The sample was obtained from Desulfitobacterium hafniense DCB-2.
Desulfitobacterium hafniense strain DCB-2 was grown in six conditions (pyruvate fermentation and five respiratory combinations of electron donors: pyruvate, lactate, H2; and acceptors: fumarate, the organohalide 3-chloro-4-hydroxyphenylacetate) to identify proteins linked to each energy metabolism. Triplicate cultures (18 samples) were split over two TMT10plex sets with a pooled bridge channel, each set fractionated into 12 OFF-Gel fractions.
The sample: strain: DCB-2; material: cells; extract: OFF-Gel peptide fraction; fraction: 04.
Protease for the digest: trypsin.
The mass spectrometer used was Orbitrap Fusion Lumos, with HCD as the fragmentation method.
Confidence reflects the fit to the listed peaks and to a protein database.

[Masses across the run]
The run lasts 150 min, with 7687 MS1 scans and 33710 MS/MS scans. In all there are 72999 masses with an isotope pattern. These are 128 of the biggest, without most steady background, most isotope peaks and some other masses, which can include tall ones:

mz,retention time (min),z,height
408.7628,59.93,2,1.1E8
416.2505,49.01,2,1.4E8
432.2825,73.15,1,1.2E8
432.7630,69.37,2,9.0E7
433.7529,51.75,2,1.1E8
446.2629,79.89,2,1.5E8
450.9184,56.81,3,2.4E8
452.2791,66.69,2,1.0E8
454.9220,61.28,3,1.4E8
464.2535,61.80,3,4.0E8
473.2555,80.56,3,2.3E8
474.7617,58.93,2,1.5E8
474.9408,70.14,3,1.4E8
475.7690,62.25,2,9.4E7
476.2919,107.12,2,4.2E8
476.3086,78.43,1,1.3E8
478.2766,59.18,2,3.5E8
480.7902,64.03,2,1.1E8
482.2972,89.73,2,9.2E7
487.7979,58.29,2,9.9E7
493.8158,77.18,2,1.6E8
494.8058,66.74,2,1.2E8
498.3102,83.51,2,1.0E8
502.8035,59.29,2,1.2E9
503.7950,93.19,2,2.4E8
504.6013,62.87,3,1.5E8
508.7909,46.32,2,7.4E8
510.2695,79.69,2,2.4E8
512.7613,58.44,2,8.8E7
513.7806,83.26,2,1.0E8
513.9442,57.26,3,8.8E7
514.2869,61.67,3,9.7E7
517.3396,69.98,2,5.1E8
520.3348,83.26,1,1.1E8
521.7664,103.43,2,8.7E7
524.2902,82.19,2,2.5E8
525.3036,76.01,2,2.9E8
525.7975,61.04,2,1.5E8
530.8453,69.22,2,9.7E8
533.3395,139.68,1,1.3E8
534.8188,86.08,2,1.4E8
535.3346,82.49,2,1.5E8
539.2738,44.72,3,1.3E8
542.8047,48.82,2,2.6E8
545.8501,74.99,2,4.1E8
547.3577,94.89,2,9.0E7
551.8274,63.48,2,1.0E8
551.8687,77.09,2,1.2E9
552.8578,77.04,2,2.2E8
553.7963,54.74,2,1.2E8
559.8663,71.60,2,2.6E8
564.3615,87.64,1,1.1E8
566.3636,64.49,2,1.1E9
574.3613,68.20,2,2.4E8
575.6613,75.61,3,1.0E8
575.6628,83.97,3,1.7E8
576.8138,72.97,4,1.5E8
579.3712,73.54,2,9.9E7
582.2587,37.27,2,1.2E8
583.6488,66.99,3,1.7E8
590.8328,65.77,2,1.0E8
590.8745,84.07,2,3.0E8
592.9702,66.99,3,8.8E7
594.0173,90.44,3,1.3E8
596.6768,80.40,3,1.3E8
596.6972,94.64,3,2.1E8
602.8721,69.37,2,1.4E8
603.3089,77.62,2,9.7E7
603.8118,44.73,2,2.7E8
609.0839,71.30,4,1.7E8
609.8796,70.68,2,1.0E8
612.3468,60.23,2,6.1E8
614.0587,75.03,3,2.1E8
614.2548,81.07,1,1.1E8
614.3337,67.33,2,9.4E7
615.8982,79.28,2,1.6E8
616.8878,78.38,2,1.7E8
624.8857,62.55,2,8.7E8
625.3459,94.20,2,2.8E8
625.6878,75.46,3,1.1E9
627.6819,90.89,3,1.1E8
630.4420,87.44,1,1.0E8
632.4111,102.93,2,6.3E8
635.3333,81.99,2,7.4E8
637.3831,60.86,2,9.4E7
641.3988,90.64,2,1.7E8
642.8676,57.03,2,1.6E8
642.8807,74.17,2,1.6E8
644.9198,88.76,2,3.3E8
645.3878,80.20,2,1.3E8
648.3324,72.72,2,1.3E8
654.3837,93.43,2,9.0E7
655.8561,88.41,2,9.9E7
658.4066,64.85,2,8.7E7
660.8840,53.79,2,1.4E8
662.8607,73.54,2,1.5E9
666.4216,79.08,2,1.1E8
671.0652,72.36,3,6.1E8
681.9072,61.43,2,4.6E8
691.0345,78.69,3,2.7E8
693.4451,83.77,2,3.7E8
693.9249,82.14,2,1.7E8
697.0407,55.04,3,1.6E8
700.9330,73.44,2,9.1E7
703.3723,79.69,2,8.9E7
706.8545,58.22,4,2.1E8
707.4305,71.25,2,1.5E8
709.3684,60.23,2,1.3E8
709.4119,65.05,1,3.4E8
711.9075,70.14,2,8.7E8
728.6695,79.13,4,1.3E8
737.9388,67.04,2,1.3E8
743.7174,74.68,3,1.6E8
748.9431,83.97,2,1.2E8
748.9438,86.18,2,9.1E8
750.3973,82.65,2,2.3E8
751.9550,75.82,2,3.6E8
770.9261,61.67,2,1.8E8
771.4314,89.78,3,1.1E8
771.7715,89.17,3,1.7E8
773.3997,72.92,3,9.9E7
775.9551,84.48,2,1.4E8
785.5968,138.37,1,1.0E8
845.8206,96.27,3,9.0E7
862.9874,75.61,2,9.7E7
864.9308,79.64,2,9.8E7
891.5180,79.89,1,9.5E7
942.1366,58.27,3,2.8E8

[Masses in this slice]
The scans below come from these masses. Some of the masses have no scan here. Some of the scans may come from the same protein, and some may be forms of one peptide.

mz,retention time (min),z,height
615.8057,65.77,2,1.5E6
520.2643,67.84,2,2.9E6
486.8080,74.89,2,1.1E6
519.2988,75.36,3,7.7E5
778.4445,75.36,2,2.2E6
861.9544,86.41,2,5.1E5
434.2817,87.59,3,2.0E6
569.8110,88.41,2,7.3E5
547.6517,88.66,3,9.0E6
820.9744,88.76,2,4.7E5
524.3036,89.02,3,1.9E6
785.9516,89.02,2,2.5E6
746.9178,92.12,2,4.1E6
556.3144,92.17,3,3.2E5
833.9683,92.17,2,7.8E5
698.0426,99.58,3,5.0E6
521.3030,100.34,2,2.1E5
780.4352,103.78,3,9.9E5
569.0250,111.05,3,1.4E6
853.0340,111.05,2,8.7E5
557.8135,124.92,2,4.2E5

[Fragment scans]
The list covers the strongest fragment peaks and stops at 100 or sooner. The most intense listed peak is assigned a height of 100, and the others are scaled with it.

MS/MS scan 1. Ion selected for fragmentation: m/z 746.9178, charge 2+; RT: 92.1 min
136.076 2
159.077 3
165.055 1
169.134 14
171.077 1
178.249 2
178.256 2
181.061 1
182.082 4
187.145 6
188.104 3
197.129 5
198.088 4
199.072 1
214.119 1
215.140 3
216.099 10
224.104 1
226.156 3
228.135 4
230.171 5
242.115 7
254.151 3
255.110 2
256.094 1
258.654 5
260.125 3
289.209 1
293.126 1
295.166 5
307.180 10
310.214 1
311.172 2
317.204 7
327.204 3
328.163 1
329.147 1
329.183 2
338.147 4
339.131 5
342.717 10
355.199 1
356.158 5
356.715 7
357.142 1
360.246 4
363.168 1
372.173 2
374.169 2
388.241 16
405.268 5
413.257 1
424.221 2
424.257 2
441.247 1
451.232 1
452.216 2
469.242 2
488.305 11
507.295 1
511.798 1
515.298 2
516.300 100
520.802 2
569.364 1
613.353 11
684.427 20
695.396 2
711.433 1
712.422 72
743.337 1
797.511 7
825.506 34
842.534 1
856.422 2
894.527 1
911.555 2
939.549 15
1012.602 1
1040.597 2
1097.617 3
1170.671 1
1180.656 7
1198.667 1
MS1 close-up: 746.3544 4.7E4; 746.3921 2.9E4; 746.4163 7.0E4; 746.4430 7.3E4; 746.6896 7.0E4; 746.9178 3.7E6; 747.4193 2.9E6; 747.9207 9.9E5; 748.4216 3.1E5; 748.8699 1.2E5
What each peak is:
136.076 imm Y
159.077 int(TG)
169.134 int(PV-CO)
182.082 y1
187.145 int(TL-CO)
188.104 int(NT-CO)
197.129 int(PV)
198.088 int(NT-H2O)
215.140 int(TL)
216.099 int(NT)
228.135 int(IN)
230.171 intact tag
242.115 int(TGT-H2O)
260.125 int(TGT)
289.209 a1
295.166 y2
310.214 int(PVI)
311.172 int(INT-H2O)
317.204 b1
327.204 int(VIN)
329.183 int(INT)
360.246 a2
374.169 int(NTGT)
388.241 b2
424.257 int(PVIN)
488.305 a3
516.300 b3
613.353 b4
684.427 a5
695.396 b5-NH3
712.422 b5
797.511 a6
825.506 b6
911.555 a7
939.549 b7
1012.602 a8
1040.597 b8
1097.617 b9
1170.671 a10
1180.656 b10-H2O
1198.667 b10
Likeliest peptide: (tmt)-SAQPVINTGTLY (99%)

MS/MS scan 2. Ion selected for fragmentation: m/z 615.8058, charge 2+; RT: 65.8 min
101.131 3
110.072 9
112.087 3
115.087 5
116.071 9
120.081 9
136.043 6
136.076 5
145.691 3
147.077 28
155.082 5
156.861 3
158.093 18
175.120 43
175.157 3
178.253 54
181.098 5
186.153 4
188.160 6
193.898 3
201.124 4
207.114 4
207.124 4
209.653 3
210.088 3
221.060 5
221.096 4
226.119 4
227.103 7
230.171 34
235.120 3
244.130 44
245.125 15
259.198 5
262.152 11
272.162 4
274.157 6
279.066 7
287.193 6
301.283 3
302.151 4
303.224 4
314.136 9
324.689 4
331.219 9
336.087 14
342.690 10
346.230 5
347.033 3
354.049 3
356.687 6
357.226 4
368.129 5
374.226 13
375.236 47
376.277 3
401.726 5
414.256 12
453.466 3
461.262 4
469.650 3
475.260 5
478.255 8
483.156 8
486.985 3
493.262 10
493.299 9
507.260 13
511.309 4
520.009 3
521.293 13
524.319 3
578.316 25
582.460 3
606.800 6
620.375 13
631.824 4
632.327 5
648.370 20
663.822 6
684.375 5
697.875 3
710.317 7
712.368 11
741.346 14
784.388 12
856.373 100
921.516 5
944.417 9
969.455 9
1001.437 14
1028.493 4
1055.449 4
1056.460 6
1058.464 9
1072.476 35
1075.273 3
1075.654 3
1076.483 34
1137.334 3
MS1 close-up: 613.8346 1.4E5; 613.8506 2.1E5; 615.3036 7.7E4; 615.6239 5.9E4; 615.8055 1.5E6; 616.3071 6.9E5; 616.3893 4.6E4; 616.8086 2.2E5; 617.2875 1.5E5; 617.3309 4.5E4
What each peak is:
112.087 imm R-NH3
120.081 imm F
158.093 y1-NH3
175.120 y1
230.171 intact tag
245.125 y2-NH3
259.198 a1
262.152 y2
287.193 b1
336.087 int(GM(diox)D)
346.230 a2
357.226 y3-H2O
368.129 int(FGM(diox))
374.226 b2
375.236 y3
483.156 int(FGM(diox)D)
493.299 a3
521.293 b3
578.316 b4
606.800 prec-H2O++
710.317 y6
741.346 b5
856.373 b6
944.417 y8
969.455 b7
Likeliest peptide: (tmt)-GSFGM(diox)DISR (90%)

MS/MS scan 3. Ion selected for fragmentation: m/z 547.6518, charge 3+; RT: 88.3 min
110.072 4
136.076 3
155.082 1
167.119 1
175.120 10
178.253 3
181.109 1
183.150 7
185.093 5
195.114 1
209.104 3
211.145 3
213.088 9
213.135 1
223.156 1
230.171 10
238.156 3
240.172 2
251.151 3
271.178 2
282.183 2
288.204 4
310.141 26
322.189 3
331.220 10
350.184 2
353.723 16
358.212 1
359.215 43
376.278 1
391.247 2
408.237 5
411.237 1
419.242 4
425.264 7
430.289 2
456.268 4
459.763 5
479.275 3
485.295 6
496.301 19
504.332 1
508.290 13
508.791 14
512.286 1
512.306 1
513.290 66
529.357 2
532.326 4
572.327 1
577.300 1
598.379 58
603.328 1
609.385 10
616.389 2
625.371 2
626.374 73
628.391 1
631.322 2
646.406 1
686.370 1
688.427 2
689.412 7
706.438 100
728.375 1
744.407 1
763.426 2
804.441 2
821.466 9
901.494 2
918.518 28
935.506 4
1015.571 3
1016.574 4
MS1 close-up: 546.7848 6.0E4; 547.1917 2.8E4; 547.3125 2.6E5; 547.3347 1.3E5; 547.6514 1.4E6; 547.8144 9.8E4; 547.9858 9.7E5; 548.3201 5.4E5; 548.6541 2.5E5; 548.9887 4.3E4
What each peak is:
110.072 imm H
155.082 int(PG)
167.119 int(PP-CO)
175.120 y1
181.109 int(AH-CO)
183.150 int(LP-CO)
185.093 int(PD-CO)
195.114 int(PP)
209.104 int(AH)
211.145 int(LP)
213.088 int(PD)
213.135 y3++
223.156 int(HL-CO)
230.171 intact tag
251.151 int(HL)
271.178 y2-NH3
282.183 int(PLA)
288.204 y2
310.141 int(PPD)
322.189 int(LAH)
331.220 a1
353.723 y6++
359.215 b1
408.237 y3-NH3
411.237 y7++
419.242 int(PLAH)
425.264 y3
456.268 b2
459.763 y8++
479.275 y4-NH3
485.295 a3
496.301 y4
508.290 y9++
508.791 y9++ isotope
513.290 b3
532.326 int(PLAHL)
577.300 int(PGLPPD)
598.379 a4
609.385 y5
626.374 b4
631.322 int(PDPLAH)
689.412 y6-NH3
706.438 y6
804.441 y7-NH3
821.466 y7
901.494 y8-NH3
918.518 y8
935.506 b7
1015.571 y9
1016.574 y9 isotope
Likeliest peptide: (tmt)-EPGLPPDPLAHLR (99%)

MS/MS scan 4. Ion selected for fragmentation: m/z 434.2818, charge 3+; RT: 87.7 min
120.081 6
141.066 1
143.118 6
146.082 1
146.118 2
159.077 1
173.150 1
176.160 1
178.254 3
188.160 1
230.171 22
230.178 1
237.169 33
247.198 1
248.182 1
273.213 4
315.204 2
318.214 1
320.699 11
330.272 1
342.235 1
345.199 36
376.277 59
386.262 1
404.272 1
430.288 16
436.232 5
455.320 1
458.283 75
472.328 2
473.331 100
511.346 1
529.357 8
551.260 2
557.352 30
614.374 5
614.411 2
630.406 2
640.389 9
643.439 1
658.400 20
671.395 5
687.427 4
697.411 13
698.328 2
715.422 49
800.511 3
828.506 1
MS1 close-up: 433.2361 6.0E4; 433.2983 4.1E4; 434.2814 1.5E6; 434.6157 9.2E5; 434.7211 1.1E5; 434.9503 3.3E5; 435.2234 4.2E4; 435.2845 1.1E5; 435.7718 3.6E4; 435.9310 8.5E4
What each peak is:
141.066 int(TG-H2O)
159.077 int(TG)
230.171 intact tag
237.169 y2++
345.199 b1
376.277 y1
430.288 a2
455.320 y2-H2O
458.283 b2
473.331 y2
529.357 a3
557.352 b3
630.406 a4
640.389 b4-H2O
643.439 y4
658.400 b4
687.427 a5
697.411 b5-H2O
715.422 b5
800.511 a6
828.506 b6
Likeliest peptide: (tmt)-DLVTGLPK(tmt) (99%)

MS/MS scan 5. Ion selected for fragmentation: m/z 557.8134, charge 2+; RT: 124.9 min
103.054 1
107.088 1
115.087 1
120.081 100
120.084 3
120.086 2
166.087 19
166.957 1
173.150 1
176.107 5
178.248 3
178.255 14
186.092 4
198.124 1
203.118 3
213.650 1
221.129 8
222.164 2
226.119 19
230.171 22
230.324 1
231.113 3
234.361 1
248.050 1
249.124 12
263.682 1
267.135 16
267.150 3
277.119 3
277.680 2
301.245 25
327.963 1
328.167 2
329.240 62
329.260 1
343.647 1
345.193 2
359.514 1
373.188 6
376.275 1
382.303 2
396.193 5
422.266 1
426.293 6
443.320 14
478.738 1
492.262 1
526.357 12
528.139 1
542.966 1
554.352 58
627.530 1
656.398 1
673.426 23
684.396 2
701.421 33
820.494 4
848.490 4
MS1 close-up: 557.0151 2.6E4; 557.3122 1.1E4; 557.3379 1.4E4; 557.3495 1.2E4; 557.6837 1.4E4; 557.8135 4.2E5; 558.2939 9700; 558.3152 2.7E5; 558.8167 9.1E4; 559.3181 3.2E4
What each peak is:
120.081 imm F
166.087 y1
198.124 int(PQ-CO)
226.119 int(PQ)
230.171 intact tag
249.124 y2-H2O
267.135 y2
301.245 a1
329.240 b1
373.188 int(PQF)
396.193 y3-H2O
426.293 b2
526.357 a3
554.352 b3
673.426 a4
684.396 b4-NH3
701.421 b4
820.494 a5
848.490 b5
Likeliest peptide: (tmt)-VPQFFTF (98%)

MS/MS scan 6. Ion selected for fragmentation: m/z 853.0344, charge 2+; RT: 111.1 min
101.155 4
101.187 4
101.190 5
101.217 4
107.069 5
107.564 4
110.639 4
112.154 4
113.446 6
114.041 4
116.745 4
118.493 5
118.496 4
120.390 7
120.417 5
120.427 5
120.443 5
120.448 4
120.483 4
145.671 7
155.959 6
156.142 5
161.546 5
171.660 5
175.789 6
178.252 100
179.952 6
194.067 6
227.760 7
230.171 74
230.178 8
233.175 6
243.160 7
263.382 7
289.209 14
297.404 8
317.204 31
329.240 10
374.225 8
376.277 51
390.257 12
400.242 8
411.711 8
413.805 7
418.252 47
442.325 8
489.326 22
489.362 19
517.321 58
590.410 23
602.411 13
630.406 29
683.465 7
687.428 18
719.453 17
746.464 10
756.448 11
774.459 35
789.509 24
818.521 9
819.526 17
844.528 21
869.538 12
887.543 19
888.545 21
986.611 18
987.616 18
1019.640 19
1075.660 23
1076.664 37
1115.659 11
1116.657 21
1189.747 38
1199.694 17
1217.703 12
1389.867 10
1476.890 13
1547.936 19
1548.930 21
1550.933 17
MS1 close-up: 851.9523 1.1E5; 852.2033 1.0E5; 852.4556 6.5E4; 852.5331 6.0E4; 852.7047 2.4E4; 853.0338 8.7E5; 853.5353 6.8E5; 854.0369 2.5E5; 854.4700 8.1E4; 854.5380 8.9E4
What each peak is:
230.171 intact tag
289.209 a1
317.204 b1
376.277 y1
390.257 a2
400.242 b2-H2O
418.252 b2
489.326 a3
489.362 y2
517.321 b3
590.410 y3
602.411 a4
630.406 b4
687.428 b5
719.453 y4
746.464 a6
756.448 b6-H2O
774.459 b6
818.521 y5
869.538 b7-H2O
887.543 b7
888.545 b7 isotope
986.611 b8
987.616 b8 isotope
1075.660 y8
1115.659 b9
Likeliest peptide: (tmt)-STVIGSIVETIK(tmt) (99%)

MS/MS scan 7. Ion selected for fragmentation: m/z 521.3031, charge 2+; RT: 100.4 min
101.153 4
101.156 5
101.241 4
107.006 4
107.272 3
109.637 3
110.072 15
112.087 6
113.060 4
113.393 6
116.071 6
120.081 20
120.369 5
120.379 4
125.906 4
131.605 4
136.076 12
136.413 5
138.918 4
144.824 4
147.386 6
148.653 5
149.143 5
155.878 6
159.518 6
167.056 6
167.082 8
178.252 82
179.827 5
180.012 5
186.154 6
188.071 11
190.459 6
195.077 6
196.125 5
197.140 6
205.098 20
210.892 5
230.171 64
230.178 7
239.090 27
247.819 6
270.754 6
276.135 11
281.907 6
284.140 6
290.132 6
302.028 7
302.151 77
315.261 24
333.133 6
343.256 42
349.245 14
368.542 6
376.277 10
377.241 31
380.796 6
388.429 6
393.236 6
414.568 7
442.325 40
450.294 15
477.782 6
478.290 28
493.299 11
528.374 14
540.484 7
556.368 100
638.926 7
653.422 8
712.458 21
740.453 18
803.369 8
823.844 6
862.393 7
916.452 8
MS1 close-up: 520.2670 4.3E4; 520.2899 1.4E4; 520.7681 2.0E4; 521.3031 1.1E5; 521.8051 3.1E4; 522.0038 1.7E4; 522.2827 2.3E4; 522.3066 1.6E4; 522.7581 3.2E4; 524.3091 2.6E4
What each peak is:
205.098 y1
230.171 intact tag
284.140 y2-H2O
302.151 y2
315.261 a1
343.256 b1
442.325 b2
528.374 a3
556.368 b3
653.422 b4
712.458 a5
740.453 b5
Likeliest peptide: (tmt)-IVNPSPW (98%)

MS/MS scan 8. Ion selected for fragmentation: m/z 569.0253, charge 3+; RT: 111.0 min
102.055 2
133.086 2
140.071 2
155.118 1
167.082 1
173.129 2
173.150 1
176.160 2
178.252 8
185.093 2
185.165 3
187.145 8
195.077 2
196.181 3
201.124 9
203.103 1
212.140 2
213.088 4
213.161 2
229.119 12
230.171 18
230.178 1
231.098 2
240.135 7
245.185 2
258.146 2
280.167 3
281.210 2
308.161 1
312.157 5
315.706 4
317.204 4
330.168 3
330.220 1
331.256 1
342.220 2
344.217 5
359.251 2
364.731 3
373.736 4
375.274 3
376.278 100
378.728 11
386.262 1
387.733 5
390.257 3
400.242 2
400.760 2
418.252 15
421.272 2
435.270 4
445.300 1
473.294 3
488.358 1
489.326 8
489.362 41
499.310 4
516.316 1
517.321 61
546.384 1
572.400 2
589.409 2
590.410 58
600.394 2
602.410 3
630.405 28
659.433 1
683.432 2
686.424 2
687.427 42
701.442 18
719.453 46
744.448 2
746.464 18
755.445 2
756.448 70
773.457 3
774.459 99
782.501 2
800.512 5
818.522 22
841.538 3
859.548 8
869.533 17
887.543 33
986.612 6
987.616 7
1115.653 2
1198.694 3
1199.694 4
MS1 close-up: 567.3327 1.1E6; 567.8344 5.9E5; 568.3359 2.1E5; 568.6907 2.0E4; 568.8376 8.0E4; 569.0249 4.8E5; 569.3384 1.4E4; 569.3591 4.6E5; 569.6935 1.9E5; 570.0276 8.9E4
Same neutral mass as scan 6, at another charge and at about the same time. Shared peaks include scan 6's b7, b8, b9, y1, y2, y3, y4 and y5.
What each peak is:
102.055 imm E
173.129 int(TV-CO)
185.165 int(VI-CO)
201.124 int(TV)
203.103 int(ET-CO)
213.088 int(ET-H2O)
213.161 int(VI)
229.119 int(VE)
230.171 intact tag
231.098 int(ET)
240.135 int(IGS-H2O)
245.185 y2++
258.146 int(IGS)
312.157 int(VET-H2O)
317.204 b1
330.168 int(VET)
359.251 y1-NH3
376.278 y1
390.257 a2
400.242 b2-H2O
400.760 y5-H2O++
418.252 b2
489.326 a3
489.362 y2
499.310 b3-H2O
517.321 b3
572.400 y3-H2O
590.410 y3
602.410 a4
630.405 b4
659.433 a5
686.424 y11-NH3++
687.427 b5
701.442 y4-H2O
719.453 y4
746.464 a6
756.448 b6-H2O
774.459 b6
800.512 y5-H2O
818.522 y5
859.548 a7
869.533 b7-H2O
887.543 b7
986.612 b8
987.616 b8 isotope
1115.653 b9
1198.694 b10-H2O
1199.694 b10-H2O isotope
Likeliest peptide: (tmt)-STVIGSIVETIK(tmt) (99%)

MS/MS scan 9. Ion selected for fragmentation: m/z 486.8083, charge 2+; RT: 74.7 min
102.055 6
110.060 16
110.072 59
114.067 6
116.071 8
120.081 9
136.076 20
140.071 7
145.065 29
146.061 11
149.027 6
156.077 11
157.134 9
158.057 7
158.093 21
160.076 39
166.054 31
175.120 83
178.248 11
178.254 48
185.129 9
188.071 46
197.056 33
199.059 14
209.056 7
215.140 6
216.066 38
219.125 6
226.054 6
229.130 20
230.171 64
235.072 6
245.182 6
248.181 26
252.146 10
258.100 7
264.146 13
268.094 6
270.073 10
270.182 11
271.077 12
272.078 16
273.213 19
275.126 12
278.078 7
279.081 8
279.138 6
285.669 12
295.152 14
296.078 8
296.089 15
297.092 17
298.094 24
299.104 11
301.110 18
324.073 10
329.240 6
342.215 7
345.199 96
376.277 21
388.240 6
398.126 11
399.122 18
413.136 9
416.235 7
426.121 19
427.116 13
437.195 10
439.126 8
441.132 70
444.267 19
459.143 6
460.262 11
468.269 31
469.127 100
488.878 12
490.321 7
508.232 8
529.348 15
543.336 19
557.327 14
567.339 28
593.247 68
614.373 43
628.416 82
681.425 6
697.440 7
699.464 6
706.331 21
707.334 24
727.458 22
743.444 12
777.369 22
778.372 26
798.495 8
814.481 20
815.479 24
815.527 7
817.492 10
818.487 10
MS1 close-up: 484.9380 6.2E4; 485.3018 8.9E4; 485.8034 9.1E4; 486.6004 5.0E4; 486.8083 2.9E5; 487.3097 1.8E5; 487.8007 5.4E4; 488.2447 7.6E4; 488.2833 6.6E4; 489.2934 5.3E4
What each peak is:
158.093 y1-NH3
175.120 y1
229.130 y2-NH3
230.171 intact tag
270.182 int(VVA)
342.215 y3-NH3
345.199 b1
444.267 b2
529.348 y5
543.336 b3
614.373 b4
628.416 y6
699.464 a5
727.458 b5
798.495 b6
Likeliest peptide: (tmt)-N(deam)VVALAR (99%)

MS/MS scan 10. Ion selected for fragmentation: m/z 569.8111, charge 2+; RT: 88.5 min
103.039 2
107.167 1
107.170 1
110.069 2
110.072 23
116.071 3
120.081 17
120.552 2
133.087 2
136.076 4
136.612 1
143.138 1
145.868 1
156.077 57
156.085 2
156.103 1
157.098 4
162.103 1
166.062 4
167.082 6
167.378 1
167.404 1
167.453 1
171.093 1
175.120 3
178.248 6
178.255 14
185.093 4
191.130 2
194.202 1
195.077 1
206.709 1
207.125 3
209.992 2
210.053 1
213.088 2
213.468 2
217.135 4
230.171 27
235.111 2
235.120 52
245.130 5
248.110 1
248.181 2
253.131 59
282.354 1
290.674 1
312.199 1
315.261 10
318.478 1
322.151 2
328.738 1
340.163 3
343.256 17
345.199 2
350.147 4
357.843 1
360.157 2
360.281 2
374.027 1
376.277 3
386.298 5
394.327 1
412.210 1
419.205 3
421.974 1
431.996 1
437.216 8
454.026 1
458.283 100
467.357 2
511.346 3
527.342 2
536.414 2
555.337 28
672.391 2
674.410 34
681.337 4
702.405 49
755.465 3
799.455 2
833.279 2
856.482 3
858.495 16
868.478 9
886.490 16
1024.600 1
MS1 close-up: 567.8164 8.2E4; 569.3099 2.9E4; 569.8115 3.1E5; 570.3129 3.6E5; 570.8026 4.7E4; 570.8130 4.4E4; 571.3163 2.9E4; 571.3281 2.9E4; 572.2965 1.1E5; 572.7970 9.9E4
What each peak is:
110.072 imm H
120.081 imm F
156.077 y1
157.098 int(PS-CO)
167.082 int(PS-H2O)
185.093 int(PS)
213.088 int(DP)
217.135 int(PF-CO)
230.171 intact tag
235.120 y2-H2O
245.130 int(PF)
253.131 y2
315.261 a1
322.151 y3-H2O
340.163 y3
343.256 b1
360.157 int(DPF)
419.205 y4-H2O
437.216 y4
458.283 b2
527.342 a3
555.337 b3
674.410 a4
681.337 y6
702.405 b4
799.455 b5
858.495 a6
868.478 b6-H2O
886.490 b6
Likeliest peptide: (tmt)-LDPFPSPH (99%)

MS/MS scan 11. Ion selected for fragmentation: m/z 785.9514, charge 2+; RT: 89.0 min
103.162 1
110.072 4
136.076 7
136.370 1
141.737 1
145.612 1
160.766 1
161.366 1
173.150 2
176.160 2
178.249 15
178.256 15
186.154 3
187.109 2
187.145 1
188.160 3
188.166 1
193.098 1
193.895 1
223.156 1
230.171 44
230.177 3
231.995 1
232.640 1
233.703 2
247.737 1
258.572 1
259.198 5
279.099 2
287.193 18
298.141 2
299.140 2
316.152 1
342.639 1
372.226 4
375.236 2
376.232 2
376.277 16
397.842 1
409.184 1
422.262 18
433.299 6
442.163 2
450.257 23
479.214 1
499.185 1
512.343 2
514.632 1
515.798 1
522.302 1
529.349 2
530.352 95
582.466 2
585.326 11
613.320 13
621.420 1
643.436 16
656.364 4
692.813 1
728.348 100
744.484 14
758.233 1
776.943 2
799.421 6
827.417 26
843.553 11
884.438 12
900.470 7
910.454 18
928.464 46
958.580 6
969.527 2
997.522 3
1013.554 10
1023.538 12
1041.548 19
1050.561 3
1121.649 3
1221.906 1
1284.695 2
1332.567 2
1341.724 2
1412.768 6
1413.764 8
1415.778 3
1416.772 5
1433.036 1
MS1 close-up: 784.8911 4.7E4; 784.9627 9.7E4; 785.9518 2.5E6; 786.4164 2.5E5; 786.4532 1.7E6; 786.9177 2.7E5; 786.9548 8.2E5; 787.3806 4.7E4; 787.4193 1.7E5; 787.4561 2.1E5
What each peak is:
136.076 imm Y
230.171 intact tag
259.198 a1
279.099 int(YD)
287.193 b1
298.141 int(DVT-H2O)
316.152 int(DVT)
376.277 y1
422.262 a2
433.299 y2
442.163 int(YYD)
450.257 b2
479.214 int(YDVT)
512.343 y3-H2O
530.352 y3
585.326 a3
613.320 b3
643.436 y4
728.348 b4
744.484 y5
776.943 prec-H2O++
799.421 a5
827.417 b5
843.553 y6
900.470 a6
910.454 b6-H2O
928.464 b6
958.580 y7
1013.554 a7
1023.538 b7-H2O
1041.548 b7
1121.649 y8
Likeliest peptide: (tmt)-GYYDVTLPGK(tmt) (99%)

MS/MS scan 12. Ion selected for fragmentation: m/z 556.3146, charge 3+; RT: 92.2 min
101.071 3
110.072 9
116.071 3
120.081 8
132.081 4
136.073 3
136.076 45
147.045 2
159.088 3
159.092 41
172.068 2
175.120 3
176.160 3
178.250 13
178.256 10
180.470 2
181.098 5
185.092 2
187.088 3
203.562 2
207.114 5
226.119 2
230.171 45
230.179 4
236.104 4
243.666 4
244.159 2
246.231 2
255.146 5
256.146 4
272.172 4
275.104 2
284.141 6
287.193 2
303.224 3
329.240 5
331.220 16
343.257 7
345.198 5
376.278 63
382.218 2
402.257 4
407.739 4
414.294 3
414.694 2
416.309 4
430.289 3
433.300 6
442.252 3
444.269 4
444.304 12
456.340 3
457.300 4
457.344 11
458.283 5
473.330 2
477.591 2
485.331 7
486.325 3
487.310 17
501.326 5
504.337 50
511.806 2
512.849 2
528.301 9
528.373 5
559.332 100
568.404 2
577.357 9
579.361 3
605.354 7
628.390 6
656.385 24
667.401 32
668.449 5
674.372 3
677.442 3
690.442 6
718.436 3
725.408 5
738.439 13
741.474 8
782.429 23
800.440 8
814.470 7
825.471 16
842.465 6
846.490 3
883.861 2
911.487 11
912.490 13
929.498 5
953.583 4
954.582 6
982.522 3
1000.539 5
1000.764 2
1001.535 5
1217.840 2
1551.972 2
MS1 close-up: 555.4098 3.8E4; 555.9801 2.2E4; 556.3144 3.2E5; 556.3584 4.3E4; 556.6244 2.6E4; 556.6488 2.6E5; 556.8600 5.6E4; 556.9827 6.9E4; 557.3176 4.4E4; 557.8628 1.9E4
What each peak is:
101.071 imm Q
136.076 imm Y
159.092 imm W
230.171 intact tag
244.159 y2-NH3++
256.146 int(PW-CO)
284.141 int(PW)
303.224 a1
331.220 b1
376.278 y1
416.309 a2
444.304 b2
486.325 y2-H2O
487.310 y2-NH3
504.337 y2
559.332 b3
628.390 a4
656.385 b4
667.401 y3
738.439 y4
814.470 a5
825.471 y5
842.465 b5
911.487 b6-H2O
912.490 b6-H2O isotope
929.498 b6
982.522 b7-H2O
1000.539 b7
1001.535 b7 isotope
Likeliest peptide: (tmt)-TIDPWSAYQK(tmt) (99%)

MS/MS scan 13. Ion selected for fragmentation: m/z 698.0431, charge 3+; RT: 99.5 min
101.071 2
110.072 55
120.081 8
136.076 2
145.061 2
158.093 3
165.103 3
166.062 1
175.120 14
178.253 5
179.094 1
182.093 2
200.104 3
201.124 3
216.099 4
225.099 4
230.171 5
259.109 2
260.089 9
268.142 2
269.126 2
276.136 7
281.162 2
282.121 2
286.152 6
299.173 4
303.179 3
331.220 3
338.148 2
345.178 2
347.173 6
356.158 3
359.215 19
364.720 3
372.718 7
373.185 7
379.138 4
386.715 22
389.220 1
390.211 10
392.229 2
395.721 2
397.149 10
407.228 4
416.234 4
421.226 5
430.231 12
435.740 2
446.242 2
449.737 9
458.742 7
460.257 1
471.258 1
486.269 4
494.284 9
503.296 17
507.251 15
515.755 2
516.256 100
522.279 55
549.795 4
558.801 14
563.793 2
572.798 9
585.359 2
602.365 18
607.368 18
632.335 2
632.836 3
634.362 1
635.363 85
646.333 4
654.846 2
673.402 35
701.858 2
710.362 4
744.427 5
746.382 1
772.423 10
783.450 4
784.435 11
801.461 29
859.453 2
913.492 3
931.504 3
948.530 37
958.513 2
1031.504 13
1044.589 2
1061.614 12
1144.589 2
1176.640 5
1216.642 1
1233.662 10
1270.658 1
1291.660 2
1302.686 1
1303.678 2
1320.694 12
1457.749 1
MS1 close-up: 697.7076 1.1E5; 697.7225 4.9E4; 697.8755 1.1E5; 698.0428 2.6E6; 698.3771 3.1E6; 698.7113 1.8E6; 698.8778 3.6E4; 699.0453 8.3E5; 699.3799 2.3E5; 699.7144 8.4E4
What each peak is:
101.071 imm Q
110.072 imm H
120.081 imm F
136.076 imm Y
145.061 int(SG)
158.093 y1-NH3
175.120 y1
200.104 int(QA)
201.124 int(LS)
216.099 int(SQ)
225.099 int(HS)
230.171 intact tag
260.089 int(SGD)
276.136 int(FQ)
282.121 int(HSG)
286.152 y2-NH3
299.173 int(QAV)
303.179 y2
331.220 a1
347.173 int(FQA)
359.215 b1
373.185 y3-NH3
386.715 b4++
389.220 int(IFQ)
390.211 y3
392.229 y7-H2O++
397.149 int(HSGD)
421.226 b5-H2O++
430.231 b5++
446.242 int(FQAV)
449.737 b6-H2O++
458.742 b6++
460.257 int(IFQA)
486.269 y4-NH3
494.284 a2
503.296 y4
507.251 b7-H2O++
516.256 b7++
522.279 b2
563.793 b8-H2O++
572.798 b8++
602.365 y5
607.368 a3
635.363 b3
646.333 b9++
673.402 y6
710.362 b10++
744.427 a4
772.423 b4
783.450 y7-H2O
784.435 y7-NH3
801.461 y7
859.453 b5
931.504 y8-NH3
948.530 y8
1031.504 b7
1044.589 y9-NH3
1061.614 y9
1144.589 b8
1176.640 y10
1216.642 y11-NH3
1233.662 y11
1291.660 b9
1302.686 y12-H2O
1303.678 y12-NH3
1320.694 y12
1457.749 y13
Likeliest peptide: (tmt)-EYIHSGDIFQAVLSQR (99%)

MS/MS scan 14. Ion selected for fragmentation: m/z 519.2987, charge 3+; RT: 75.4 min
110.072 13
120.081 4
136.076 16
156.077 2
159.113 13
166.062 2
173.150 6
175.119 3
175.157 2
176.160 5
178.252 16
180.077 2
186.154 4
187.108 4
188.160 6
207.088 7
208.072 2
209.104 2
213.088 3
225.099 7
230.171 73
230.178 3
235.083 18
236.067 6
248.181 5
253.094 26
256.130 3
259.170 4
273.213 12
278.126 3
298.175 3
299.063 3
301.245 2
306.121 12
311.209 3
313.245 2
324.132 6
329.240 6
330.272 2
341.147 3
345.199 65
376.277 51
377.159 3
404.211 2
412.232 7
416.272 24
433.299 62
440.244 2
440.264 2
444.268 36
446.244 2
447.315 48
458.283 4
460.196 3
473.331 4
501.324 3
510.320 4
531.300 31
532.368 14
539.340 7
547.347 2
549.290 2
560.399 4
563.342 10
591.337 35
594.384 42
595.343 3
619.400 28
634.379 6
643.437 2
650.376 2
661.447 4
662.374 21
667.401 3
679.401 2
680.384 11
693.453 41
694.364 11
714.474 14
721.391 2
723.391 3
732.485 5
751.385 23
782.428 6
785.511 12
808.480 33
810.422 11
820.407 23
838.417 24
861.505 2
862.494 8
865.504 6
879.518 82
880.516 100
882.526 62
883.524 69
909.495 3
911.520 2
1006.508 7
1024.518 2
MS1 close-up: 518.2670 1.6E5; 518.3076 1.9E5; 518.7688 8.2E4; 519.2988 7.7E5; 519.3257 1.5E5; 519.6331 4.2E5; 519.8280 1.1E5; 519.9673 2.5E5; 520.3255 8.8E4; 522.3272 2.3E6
What each peak is:
136.076 imm Y
230.171 intact tag
301.245 a1
329.240 b1
376.277 y1
416.272 b2
433.299 y2
531.300 b3
532.368 y3
619.400 y4
694.364 b4
723.391 a5
751.385 b5
810.422 a6
820.407 b6-H2O
838.417 b6
1006.508 b8-H2O
1024.518 b8
Likeliest peptide: (tmt)-VSDYGSVSVGK(tmt) (99%)

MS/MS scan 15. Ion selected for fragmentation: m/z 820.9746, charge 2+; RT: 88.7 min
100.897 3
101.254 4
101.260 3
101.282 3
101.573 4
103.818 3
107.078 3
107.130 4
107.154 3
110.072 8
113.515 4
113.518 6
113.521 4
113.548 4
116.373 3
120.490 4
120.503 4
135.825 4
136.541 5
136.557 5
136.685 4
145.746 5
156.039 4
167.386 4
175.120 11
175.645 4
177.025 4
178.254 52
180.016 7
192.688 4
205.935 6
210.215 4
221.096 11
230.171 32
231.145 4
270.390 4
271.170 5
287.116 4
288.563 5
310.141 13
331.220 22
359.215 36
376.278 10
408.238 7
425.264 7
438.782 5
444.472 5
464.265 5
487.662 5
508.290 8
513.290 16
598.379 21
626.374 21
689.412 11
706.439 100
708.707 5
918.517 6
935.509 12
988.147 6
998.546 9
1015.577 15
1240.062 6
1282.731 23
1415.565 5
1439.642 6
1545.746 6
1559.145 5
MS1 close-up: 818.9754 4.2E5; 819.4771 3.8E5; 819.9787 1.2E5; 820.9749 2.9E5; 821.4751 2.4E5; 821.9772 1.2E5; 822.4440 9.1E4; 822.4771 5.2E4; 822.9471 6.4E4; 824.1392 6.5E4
The same neutral mass as scan 3, in a different charge state and at about the same time. Recurring here: scan 3's b4, b7, y1, y3, y6, y8, y9 and y9++.
What each peak is:
110.072 imm H
175.120 y1
230.171 intact tag
310.141 int(PPD)
331.220 a1
359.215 b1
408.238 y3-NH3
425.264 y3
508.290 y9++
513.290 b3
598.379 a4
626.374 b4
689.412 y6-NH3
706.439 y6
918.517 y8
935.509 b7
998.546 y9-NH3
1015.577 y9
1282.731 y12
Likeliest peptide: (tmt)-EPGLPPDPLAHLR (99%)

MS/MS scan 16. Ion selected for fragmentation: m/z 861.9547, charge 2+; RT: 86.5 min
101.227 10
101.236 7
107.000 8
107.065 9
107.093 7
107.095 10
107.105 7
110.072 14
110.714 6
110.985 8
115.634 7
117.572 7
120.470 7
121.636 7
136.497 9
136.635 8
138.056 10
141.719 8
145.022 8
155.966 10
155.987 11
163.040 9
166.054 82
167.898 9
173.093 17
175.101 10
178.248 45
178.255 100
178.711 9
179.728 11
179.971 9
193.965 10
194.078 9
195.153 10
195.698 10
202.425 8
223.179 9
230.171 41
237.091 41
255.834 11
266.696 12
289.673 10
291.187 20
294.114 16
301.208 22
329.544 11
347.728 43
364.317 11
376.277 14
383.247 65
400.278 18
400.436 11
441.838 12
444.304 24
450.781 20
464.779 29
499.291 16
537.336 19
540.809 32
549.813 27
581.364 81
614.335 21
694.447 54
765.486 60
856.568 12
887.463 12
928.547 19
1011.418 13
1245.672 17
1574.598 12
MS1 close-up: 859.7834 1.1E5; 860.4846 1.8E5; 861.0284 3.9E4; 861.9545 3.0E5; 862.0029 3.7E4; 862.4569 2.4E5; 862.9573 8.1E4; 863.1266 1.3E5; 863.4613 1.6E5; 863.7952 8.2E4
What each peak is:
110.072 imm H
166.054 y1
173.093 y2-CH4SO
230.171 intact tag
237.091 y2
294.114 y3
444.304 b2
499.291 b7-H2O++
549.813 b8-H2O++
581.364 b3
614.335 b9-H2O++
694.447 b4
765.486 b5
928.547 b6
1245.672 b9
Likeliest peptide: (tmt)-LTHLAYSTEIAGAM(ox) (99%)

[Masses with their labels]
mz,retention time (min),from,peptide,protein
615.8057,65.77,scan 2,(tmt)-GSFGM(diox)DISR,ndk
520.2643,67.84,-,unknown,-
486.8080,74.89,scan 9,(tmt)-N(deam)VVALAR,ndk
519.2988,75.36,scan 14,(tmt)-VSDYGSVSVGK(tmt),Anthranilate synthase (B8FVH8)
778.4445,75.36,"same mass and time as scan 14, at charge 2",(tmt)-VSDYGSVSVGK(tmt),Anthranilate synthase (B8FVH8)
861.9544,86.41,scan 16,(tmt)-LTHLAYSTEIAGAM(ox),Band 7 protein (B8FWW4)
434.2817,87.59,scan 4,(tmt)-DLVTGLPK(tmt),mreB
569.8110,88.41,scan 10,(tmt)-LDPFPSPH,Anthranilate synthase (B8FVH8)
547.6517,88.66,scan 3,(tmt)-EPGLPPDPLAHLR,Anthranilate synthase (B8FVH8)
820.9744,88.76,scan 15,(tmt)-EPGLPPDPLAHLR,Anthranilate synthase (B8FVH8)
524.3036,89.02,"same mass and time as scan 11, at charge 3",(tmt)-GYYDVTLPGK(tmt),Nitrite and sulphite reductase 4Fe-4S region (B8FX45)
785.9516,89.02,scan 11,(tmt)-GYYDVTLPGK(tmt),Nitrite and sulphite reductase 4Fe-4S region (B8FX45)
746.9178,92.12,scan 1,(tmt)-SAQPVINTGTLY,Band 7 protein (B8FWW4)
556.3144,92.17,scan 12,(tmt)-TIDPWSAYQK(tmt),Anthranilate synthase (B8FVH8)
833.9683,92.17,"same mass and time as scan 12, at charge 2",(tmt)-TIDPWSAYQK(tmt),Anthranilate synthase (B8FVH8)
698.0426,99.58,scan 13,(tmt)-EYIHSGDIFQAVLSQR,Anthranilate synthase (B8FVH8)
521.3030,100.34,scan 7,(tmt)-IVNPSPW,Anthranilate synthase (B8FVH8)
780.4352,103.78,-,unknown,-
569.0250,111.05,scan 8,(tmt)-STVIGSIVETIK(tmt),Methyl-accepting chemotaxis sensory transducer (B8FVG5)
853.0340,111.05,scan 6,(tmt)-STVIGSIVETIK(tmt),Methyl-accepting chemotaxis sensory transducer (B8FVG5)
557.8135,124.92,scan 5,(tmt)-VPQFFTF,Putative ATP-dependent helicase (B8FT03)

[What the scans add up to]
- Scans 1 and 16: 2 peptides of Band 7 protein (Dhaf_0786, B8FWW4). These scans cover residues 196-209 and 269-280 of its 280 residues.
- Scans 2 and 9: 2 peptides of Nucleoside diphosphate kinase (ndk, B8FZD1). These scans cover residues 79-85 and 103-111 of its 149 residues.
- Scans 3, 7, 10, 12, 13, 14 and 15: 6 peptides of Anthranilate synthase (Dhaf_4375, B8FVH8). These scans cover residues 10-17, 65-77, 225-240, 246-255, 258-264 and 340-350 of its 477 residues.